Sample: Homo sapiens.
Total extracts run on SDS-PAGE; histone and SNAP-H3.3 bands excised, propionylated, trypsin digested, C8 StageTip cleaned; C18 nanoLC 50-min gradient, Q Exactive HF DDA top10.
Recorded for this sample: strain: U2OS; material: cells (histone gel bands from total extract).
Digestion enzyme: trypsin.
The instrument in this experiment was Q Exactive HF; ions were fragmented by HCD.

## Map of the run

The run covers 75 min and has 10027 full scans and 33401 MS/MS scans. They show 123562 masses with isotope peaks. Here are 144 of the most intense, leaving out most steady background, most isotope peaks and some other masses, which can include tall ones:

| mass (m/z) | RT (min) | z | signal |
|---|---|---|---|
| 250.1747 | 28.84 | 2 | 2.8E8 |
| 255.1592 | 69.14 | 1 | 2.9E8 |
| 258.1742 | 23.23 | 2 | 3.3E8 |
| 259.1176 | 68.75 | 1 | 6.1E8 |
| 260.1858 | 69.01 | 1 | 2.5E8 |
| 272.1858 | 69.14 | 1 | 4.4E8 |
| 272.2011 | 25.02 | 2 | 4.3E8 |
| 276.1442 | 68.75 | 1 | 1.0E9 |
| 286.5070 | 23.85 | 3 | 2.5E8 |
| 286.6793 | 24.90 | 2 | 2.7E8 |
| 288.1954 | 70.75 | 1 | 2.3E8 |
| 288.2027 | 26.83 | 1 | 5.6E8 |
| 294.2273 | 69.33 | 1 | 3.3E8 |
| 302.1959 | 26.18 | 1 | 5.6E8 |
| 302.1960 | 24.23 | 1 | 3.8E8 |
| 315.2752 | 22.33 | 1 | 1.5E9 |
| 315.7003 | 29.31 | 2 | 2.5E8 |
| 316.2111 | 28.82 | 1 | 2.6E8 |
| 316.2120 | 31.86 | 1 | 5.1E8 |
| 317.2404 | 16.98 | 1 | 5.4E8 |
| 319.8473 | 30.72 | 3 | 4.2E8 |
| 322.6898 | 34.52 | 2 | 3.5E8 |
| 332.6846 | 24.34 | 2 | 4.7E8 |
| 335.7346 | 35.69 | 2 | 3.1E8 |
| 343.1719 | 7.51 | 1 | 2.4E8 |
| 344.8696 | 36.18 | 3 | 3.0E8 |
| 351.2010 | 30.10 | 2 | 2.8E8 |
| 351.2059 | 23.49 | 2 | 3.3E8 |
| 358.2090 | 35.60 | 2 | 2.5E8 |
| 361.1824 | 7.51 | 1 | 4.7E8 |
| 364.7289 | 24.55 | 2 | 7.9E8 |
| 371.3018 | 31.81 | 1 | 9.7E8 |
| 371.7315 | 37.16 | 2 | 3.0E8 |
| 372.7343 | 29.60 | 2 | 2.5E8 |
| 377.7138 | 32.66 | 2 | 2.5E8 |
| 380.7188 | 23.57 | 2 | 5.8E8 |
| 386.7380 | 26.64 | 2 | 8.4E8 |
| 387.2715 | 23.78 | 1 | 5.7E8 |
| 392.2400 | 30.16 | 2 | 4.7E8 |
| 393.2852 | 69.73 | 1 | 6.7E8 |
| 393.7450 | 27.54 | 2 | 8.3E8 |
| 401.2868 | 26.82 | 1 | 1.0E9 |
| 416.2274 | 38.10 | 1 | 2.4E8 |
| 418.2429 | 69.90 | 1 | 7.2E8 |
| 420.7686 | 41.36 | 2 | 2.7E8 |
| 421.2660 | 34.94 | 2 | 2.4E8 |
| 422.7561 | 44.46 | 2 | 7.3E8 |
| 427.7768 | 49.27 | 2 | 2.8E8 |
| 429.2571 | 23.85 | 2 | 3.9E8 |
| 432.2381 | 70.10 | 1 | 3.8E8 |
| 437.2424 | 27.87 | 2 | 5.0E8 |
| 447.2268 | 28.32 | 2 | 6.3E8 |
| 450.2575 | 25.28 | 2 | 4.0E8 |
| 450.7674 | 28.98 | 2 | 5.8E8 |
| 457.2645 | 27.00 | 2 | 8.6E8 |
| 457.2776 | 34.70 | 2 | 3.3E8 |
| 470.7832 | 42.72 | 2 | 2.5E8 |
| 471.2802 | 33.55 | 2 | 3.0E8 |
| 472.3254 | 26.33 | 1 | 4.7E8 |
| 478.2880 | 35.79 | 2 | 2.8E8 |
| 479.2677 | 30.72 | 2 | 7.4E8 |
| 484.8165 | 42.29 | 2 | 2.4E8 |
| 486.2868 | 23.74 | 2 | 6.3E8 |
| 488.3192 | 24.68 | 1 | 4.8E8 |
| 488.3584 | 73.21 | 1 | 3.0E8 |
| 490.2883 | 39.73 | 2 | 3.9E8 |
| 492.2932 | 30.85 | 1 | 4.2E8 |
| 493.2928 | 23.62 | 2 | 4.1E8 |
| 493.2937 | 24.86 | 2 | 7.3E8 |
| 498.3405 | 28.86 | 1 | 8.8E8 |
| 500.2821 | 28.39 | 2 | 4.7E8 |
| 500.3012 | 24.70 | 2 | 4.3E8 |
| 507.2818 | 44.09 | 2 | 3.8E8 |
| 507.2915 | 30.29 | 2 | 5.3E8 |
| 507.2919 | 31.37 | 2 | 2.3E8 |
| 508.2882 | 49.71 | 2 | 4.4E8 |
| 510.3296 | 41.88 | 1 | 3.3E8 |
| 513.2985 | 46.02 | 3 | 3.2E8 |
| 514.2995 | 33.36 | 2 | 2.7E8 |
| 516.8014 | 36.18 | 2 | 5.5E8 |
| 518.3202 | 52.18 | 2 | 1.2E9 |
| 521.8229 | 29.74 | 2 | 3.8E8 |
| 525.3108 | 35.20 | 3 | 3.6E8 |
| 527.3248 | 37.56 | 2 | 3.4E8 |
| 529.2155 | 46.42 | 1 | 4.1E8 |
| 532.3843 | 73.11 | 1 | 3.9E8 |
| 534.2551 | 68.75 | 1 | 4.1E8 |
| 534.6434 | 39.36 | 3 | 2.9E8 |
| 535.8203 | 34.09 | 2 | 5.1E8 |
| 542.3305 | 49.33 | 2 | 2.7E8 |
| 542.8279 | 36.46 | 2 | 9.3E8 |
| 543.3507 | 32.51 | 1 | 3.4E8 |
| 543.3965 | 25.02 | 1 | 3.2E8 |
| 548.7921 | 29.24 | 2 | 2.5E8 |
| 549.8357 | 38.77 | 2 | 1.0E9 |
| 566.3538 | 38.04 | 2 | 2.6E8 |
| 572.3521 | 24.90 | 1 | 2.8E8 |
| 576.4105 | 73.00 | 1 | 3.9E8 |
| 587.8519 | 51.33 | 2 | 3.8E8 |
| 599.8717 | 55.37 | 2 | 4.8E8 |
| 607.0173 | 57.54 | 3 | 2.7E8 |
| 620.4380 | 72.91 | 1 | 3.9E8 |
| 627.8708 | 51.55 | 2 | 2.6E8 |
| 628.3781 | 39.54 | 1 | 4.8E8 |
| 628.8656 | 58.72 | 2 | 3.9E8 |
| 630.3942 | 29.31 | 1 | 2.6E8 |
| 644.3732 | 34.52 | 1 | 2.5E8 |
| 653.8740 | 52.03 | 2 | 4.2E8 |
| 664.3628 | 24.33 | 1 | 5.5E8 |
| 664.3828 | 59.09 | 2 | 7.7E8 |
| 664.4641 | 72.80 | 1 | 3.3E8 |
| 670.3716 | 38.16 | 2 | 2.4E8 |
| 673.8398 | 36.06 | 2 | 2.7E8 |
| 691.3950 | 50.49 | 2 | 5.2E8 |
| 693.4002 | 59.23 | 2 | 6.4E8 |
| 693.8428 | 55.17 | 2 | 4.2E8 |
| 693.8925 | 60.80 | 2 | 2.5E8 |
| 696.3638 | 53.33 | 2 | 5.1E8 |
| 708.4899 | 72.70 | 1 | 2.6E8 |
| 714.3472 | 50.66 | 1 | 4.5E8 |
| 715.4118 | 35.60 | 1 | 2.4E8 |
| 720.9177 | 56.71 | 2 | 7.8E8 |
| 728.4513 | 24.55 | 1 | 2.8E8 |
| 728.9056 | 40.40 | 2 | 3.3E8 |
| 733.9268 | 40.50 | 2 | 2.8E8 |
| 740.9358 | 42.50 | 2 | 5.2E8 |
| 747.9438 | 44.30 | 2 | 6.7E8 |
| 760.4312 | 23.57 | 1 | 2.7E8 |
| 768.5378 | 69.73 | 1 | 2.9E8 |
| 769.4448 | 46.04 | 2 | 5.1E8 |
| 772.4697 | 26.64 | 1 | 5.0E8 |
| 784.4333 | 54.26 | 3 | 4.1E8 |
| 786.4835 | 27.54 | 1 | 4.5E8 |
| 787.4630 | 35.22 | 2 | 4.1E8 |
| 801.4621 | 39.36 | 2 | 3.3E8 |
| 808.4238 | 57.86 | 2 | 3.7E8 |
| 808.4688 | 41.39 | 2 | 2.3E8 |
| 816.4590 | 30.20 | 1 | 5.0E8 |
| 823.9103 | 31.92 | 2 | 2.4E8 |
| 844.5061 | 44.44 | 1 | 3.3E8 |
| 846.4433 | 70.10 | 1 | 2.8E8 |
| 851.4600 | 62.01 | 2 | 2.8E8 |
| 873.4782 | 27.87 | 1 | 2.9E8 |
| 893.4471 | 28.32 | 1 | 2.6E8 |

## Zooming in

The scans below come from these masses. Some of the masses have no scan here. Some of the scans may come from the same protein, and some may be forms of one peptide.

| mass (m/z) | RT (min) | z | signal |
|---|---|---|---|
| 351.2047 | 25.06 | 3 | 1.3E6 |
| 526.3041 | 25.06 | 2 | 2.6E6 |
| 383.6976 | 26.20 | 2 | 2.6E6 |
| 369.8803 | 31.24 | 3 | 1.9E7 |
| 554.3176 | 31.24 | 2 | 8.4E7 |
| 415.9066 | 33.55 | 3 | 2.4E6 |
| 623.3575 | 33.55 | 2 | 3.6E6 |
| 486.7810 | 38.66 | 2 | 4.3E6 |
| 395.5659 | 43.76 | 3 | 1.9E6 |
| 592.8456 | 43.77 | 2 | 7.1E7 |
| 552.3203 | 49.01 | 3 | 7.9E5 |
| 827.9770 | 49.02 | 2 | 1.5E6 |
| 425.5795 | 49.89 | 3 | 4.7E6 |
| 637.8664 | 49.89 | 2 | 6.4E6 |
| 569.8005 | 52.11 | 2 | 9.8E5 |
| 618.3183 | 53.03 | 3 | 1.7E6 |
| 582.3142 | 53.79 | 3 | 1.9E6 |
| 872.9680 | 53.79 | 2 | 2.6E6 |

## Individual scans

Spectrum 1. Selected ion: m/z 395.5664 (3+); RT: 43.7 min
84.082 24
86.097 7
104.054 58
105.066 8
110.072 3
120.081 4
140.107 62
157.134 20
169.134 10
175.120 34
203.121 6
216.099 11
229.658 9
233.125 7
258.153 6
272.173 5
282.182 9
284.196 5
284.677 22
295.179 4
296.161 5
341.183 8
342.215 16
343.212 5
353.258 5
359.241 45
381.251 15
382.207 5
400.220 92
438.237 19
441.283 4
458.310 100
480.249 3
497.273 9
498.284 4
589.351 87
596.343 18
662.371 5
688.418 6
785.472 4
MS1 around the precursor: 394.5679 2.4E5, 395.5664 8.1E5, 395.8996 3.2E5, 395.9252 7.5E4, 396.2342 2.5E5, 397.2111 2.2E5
Candidates, best first:
1) SQK[+56.0262]PVMVK[+56.0262]R [high, 90%]
Explained peaks: 175.120 is y1 | 359.241 is y2 | 458.310 is y3 | 229.658 is y3++ | 589.351 is y4 | 295.179 is y4++ | 688.418 is y5 | 785.472 is y6 | 216.099 is b2 | 400.220 is b3 | 497.273 is b4 | 596.343 is b5 | 342.215 is y2-NH3 | 441.283 is y3-NH3 | 382.207 is b3-H2O | 480.249 is b4-NH3 | 282.182 is int(K[+56.0262]P) | 284.196 is int(VK[+56.0262]) | 381.251 is int(K[+56.0262]PV) | 104.054 is imm(M)

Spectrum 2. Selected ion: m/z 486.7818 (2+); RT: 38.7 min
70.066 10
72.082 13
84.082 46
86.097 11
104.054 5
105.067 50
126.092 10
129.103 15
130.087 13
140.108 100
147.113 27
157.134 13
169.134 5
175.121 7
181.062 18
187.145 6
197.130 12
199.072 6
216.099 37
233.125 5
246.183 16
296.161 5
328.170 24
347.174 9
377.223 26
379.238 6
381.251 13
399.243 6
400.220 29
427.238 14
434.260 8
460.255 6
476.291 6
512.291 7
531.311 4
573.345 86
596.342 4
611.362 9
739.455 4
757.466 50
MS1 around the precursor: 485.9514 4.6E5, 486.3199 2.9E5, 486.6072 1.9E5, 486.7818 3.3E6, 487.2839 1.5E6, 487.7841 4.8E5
Relative to scan 1, the neutral mass is about 212.13 Da lighter. Shared peaks include scan 1's b2, b3 and b5. Moved by the same mass: that scan's y2 to 147.113 (y1 here), y3 to 246.183 (y2 here), y4 to 377.223 (y3 here), y5 to 476.291 (y4 here), y6 to 573.345 (y5 here).
Candidates, best first:
1) SQK[+56.0262]PVMVK [high, 90%]
Explained peaks: 147.113 is y1 | 246.183 is y2 | 377.223 is y3 | 476.291 is y4 | 573.345 is y5 | 757.466 is y6 | 379.238 is y6++ | 216.099 is b2 | 400.220 is b3 | 596.342 is b5 | 129.103 is y1-H2O | 130.087 is y1-NH3 | 199.072 is b2-NH3 | 169.134 is int(PV-CO) | 197.130 is int(PV) | 328.170 is int(PVM) | 381.251 is int(K[+56.0262]PV) | 427.238 is int(PVMV) | 512.291 is int(K[+56.0262]PVM) | 70.066 is imm(P) | 72.082 is imm(V) | 84.082 is imm(K-NH3) | 104.054 is imm(M)

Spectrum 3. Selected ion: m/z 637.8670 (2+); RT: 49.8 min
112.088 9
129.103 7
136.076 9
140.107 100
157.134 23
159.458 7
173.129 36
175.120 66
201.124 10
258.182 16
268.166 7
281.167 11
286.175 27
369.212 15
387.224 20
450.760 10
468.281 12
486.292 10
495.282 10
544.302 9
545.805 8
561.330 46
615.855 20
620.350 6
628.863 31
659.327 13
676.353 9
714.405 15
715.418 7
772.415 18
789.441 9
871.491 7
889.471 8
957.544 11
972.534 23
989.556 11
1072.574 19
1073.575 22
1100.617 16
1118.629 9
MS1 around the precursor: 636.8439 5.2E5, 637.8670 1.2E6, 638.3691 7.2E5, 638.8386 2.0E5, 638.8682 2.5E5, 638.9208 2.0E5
Candidates, best first:
1) K[+56.0262]TTVLDVMRR [low, 50%]
2) [+56.0262]-KTTVLDVMRR [low, 40%]
The doubt is over which residue is modified.
Explained peaks, assuming the first: 175.120 is y1 | 561.330 is y4 | 676.353 is y5 | 789.441 is y6 | 989.556 is y8 | 495.282 is y8++ | 545.805 is y9++ | 286.175 is b2 | 387.224 is b3 | 486.292 is b4 | 714.405 is b6 | 1100.617 is b9 | 544.302 is y4-NH3 | 659.327 is y5-NH3 | 772.415 is y6-NH3 | 871.491 is y7-NH3 | 972.534 is y8-NH3 | 1073.575 is y9-NH3 | 268.166 is b2-H2O | 369.212 is b3-H2O | 468.281 is b4-H2O | 157.134 is a1 | 258.182 is a2 | 628.863 is p-H2O++ | 173.129 is int(TV-CO) | 201.124 is int(TV) | 112.088 is imm(R-NH3)

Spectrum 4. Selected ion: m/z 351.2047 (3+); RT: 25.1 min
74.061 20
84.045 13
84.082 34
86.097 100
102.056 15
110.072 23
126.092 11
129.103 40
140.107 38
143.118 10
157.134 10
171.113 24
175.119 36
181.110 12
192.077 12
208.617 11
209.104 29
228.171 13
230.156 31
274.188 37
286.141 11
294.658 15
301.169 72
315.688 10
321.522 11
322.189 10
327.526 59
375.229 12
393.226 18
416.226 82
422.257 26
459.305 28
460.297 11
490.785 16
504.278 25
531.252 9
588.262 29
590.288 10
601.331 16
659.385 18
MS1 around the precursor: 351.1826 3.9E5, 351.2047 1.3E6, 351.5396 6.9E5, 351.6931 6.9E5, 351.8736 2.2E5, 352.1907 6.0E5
Candidates, best first:
1) AHK[+56.0262]AEGKVR [high, 90%]
Explained peaks: 175.119 is y1 | 274.188 is y2 | 459.305 is y4 | 230.156 is y4++ | 659.385 is y6 | 422.257 is y7++ | 490.785 is y8++ | 327.526 is y8+++ | 209.104 is b2 | 393.226 is b3 | 181.110 is a2 | 84.045 is imm(E-H2O) | 84.082 is imm(K-NH3) | 102.056 is imm(E) | 110.072 is imm(H)

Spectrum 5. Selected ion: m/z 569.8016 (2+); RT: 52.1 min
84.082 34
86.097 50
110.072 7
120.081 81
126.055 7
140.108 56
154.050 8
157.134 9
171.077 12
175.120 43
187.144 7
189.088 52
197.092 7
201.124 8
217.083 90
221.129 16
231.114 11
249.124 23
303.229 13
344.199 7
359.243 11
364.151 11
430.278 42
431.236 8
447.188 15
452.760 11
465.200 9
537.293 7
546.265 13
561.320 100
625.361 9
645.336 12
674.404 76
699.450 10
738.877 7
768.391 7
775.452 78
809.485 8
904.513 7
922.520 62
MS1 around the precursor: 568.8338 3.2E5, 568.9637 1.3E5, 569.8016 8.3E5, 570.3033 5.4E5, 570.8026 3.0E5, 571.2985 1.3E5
Candidates, best first:
1) SEFTLMAK[+56.0262]R [high, 90%]
Explained peaks: 175.120 is y1 | 359.243 is y2 | 430.278 is y3 | 561.320 is y4 | 674.404 is y5 | 775.452 is y6 | 922.520 is y7 | 217.083 is b2 | 364.151 is b3 | 465.200 is b4 | 904.513 is y7-H2O | 452.760 is y7-H2O++ | 447.188 is b4-H2O | 189.088 is a2 | 221.129 is int(FT-CO) | 231.114 is int(FT-H2O) | 249.124 is int(FT) | 86.097 is imm(L/I) | 120.081 is imm(F)

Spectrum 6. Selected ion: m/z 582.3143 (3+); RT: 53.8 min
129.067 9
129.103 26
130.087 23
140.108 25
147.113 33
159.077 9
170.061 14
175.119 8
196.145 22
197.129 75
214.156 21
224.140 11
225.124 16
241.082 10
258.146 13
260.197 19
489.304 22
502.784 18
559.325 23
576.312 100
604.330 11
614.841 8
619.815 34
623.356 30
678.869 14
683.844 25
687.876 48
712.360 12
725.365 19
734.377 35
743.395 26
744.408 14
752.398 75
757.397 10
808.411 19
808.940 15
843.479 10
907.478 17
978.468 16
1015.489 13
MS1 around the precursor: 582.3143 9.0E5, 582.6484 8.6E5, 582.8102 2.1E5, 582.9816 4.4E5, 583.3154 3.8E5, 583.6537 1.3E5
Candidates, best first:
1) QLEEQLRIMDQTLK [very high, 99%]
Explained peaks: 147.113 is y1 | 260.197 is y2 | 489.304 is y4 | 604.330 is y5 | 502.784 is y8++ | 559.325 is y9++ | 623.356 is y10++ | 687.876 is y11++ | 752.398 is y12++ | 808.940 is y13++ | 129.103 is y1-H2O | 130.087 is y1-NH3 | 614.841 is y10-NH3++ | 678.869 is y11-H2O++ | 743.395 is y12-H2O++ | 224.140 is b2-H2O | 225.124 is b2-NH3 | 619.815 is b10-H2O++ | 683.844 is b11-H2O++ | 214.156 is a2 | 576.312 is p-H2O+++

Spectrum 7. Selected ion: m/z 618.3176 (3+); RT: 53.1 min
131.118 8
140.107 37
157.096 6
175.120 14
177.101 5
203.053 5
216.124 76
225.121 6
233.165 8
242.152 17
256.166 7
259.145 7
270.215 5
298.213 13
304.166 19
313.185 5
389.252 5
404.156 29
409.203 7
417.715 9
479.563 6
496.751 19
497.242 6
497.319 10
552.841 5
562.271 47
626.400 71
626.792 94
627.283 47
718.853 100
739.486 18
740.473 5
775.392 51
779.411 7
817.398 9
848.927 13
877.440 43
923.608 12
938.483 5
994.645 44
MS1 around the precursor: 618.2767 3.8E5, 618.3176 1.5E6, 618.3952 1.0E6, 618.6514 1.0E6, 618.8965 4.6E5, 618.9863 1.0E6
Candidates, best first:
1) VGFLK[+56.0262]EMGTPGYRGER [high, 90%]
Explained peaks: 175.120 is y1 | 259.145 is y4++ | 417.715 is y7++ | 496.751 is y9++ | 562.271 is y10++ | 626.792 is y11++ | 718.853 is y12++ | 848.927 is y14++ | 877.440 is y15++ | 157.096 is b2 | 304.166 is b3 | 775.392 is b14++ | 817.398 is y7-NH3 | 409.203 is y7-NH3++ | 298.213 is int(LK[+56.0262])

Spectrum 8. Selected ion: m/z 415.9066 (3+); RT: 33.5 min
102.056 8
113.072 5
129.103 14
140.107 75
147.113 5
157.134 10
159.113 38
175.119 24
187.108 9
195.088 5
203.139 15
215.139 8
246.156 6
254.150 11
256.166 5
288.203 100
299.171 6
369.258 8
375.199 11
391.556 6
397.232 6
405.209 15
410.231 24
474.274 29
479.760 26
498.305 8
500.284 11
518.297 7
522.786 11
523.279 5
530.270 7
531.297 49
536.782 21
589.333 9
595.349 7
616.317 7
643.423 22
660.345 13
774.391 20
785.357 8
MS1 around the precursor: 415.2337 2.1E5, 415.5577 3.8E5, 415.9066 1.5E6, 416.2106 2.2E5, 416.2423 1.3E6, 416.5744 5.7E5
Candidates, best first:
1) K[+56.0262]NKYRPDLR [high, 85%]
2) none of these [very low, 15%]
Explained peaks: 175.119 is y1 | 288.203 is y2 | 500.284 is y4 | 410.231 is y6++ | 474.274 is y7++ | 531.297 is y8++ | 299.171 is b2 | 479.760 is b7++ | 522.786 is y8-NH3++ | 157.134 is a1

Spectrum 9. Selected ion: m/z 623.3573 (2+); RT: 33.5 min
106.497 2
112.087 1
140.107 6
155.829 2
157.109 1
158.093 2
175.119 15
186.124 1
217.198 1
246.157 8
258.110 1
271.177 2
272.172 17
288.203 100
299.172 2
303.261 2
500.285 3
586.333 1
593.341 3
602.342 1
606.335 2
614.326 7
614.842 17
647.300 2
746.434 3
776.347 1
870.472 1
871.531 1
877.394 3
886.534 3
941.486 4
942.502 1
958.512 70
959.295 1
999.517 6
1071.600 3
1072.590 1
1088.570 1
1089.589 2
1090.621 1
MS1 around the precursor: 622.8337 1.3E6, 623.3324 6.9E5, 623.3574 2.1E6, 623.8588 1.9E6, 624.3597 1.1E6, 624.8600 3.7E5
The same neutral mass as scan 8, at another charge and at about the same time. The peaks in common include scan 8's b2, y1, y2 and y4.
Candidates, best first:
1) K[+56.0262]NKYRPDLR [high, 85%]
2) none of these [very low, 15%]
Explained peaks: 175.119 is y1 | 288.203 is y2 | 500.285 is y4 | 299.172 is b2 | 746.434 is b5 | 958.512 is b7 | 1071.600 is b8 | 157.109 is y1-H2O | 158.093 is y1-NH3 | 941.486 is b7-NH3 | 271.177 is a2 | 614.842 is p-NH3++ | 112.087 is imm(R-NH3)

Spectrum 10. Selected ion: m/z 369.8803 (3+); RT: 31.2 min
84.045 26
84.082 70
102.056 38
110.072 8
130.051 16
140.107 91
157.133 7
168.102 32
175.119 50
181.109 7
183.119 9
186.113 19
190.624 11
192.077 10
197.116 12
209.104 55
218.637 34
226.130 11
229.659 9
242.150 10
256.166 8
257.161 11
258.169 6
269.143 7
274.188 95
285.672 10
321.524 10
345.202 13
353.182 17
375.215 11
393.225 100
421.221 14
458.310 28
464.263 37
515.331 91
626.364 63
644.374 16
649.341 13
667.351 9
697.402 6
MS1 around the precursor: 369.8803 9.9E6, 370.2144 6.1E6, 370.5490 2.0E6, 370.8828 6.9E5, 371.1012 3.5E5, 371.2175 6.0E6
Against scan 4, this peptide measures about 56.03 Da heavier. Recurring here: that scan's b2, b3, y1 and y2. Moved by the same mass, divided by the ion's charge: that scan's y4 to 515.331, y4++ to 258.169.
Candidates, best first:
1) AHK[+56.0262]AEGK[+56.0262]VR [high, 90%]
Explained peaks: 175.119 is y1 | 274.188 is y2 | 458.310 is y3 | 229.659 is y3++ | 515.331 is y4 | 258.169 is y4++ | 644.374 is y5 | 209.104 is b2 | 393.225 is b3 | 197.116 is b3++ | 464.263 is b4 | 257.161 is y2-NH3 | 626.364 is y5-H2O | 697.402 is y6-H2O | 375.215 is b3-H2O | 181.109 is a2 | 242.150 is int(GK[+56.0262]) | 256.166 is int(K[+56.0262]A) | 84.045 is imm(E-H2O) | 102.056 is imm(E) | 110.072 is imm(H)

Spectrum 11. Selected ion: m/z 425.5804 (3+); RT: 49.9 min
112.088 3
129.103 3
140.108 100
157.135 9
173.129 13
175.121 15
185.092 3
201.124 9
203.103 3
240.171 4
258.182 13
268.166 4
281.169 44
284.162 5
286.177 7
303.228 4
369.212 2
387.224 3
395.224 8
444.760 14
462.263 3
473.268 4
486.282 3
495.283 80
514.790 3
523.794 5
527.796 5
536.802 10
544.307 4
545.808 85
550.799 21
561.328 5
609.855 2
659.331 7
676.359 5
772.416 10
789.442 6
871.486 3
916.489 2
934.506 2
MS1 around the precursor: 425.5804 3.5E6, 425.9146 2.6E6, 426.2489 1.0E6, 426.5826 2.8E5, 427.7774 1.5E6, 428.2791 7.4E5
Candidates, best first:
1) K[+56.0262]TTVLDVMRR [moderate, 70%]
2) [+56.0262]-KTTVLDVMRR [very low, 20%]
The doubt is over which residue is modified.
Explained peaks, assuming the first: 175.121 is y1 | 462.263 is y3 | 561.328 is y4 | 281.169 is y4++ | 676.359 is y5 | 789.442 is y6 | 395.224 is y6++ | 444.760 is y7++ | 495.283 is y8++ | 545.808 is y9++ | 286.177 is b2 | 387.224 is b3 | 544.307 is y4-NH3 | 659.331 is y5-NH3 | 772.416 is y6-NH3 | 871.486 is y7-NH3 | 486.282 is y8-H2O++ | 536.802 is y9-H2O++ | 268.166 is b2-H2O | 369.212 is b3-H2O | 157.135 is a1 | 258.182 is a2 | 173.129 is int(TV-CO) | 185.092 is int(TT-H2O) | 201.124 is int(TV) | 203.103 is int(TT) | 112.088 is imm(R-NH3)

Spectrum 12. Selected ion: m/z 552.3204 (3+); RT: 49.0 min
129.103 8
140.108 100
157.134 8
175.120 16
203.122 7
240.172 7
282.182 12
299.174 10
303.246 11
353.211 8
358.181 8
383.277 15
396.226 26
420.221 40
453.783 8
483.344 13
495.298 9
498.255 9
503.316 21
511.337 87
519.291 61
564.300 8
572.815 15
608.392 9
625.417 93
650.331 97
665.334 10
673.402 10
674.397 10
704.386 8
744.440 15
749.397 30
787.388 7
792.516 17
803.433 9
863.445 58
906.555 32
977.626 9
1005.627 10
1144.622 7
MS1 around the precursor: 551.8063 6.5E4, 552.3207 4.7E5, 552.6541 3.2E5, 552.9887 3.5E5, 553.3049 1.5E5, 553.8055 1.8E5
Candidates, best first:
1) RLLQPK[+56.0262]NVMVSTGR [high, 90%]
Explained peaks: 175.120 is y1 | 420.221 is y4 | 519.291 is y5 | 650.331 is y6 | 749.397 is y7 | 863.445 is y8 | 1144.622 is y10 | 572.815 is y10++ | 383.277 is b3 | 511.337 is b4 | 608.392 is b5 | 792.516 is b6 | 906.555 is b7 | 453.783 is b7++ | 1005.627 is b8 | 503.316 is b8++ | 564.300 is y10-NH3++ | 483.344 is a4 | 977.626 is a8 | 282.182 is int(PK[+56.0262]) | 299.174 is int(K[+56.0262]N) | 396.226 is int(PK[+56.0262]N) | 495.298 is int(PK[+56.0262]NV)

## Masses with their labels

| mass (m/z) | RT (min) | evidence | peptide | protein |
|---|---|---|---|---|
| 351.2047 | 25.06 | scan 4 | AHK[+56.0262]AEGKVR | PRDX5 |
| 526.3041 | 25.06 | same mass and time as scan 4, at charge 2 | AHK[+56.0262]AEGKVR | PRDX5 |
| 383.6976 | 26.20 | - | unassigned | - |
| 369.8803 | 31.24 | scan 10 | AHK[+56.0262]AEGK[+56.0262]VR | PRDX5 |
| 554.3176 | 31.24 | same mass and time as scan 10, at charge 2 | AHK[+56.0262]AEGK[+56.0262]VR | PRDX5 |
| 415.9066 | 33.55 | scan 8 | K[+56.0262]NKYRPDLR | RPL28 |
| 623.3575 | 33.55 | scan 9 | K[+56.0262]NKYRPDLR | RPL28 |
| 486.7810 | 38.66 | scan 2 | SQK[+56.0262]PVMVK | RPL28 |
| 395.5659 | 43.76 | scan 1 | SQK[+56.0262]PVMVK[+56.0262]R | RPL28 |
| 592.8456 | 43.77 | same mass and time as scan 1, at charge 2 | SQK[+56.0262]PVMVK[+56.0262]R | RPL28 |
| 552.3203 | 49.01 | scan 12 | RLLQPK[+56.0262]NVMVSTGR | TUBG2 (or a close relative) |
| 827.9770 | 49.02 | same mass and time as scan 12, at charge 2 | RLLQPK[+56.0262]NVMVSTGR | TUBG2 (or a close relative) |
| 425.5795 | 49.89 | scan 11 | K[+56.0262]TTVLDVMRR (site uncertain) | TUBG2 (or a close relative) |
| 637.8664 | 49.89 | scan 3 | K[+56.0262]TTVLDVMRR (site uncertain) | TUBG2 (or a close relative) |
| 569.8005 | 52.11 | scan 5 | SEFTLMAK[+56.0262]R | STX5 |
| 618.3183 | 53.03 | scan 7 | VGFLK[+56.0262]EMGTPGYRGER | RPL7L1 |
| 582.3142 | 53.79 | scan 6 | QLEEQLRIMDQTLK | TPM1 (or a close relative) |
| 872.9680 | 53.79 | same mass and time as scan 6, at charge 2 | QLEEQLRIMDQTLK | TPM1 (or a close relative) |

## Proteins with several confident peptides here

- Scans 1, 2, 8 and 9: 3 peptides of Large ribosomal subunit protein eL28 (RPL28, P46779). These scans cover residues 99-107 and 120-128 of its 137 residues.
- Scans 3, 11 and 12: 2 peptides of Tubulin gamma-2 chain (TUBG2, Q9NRH3). These scans cover residues 287-309 of its 451 residues. Each could also come from a close relative.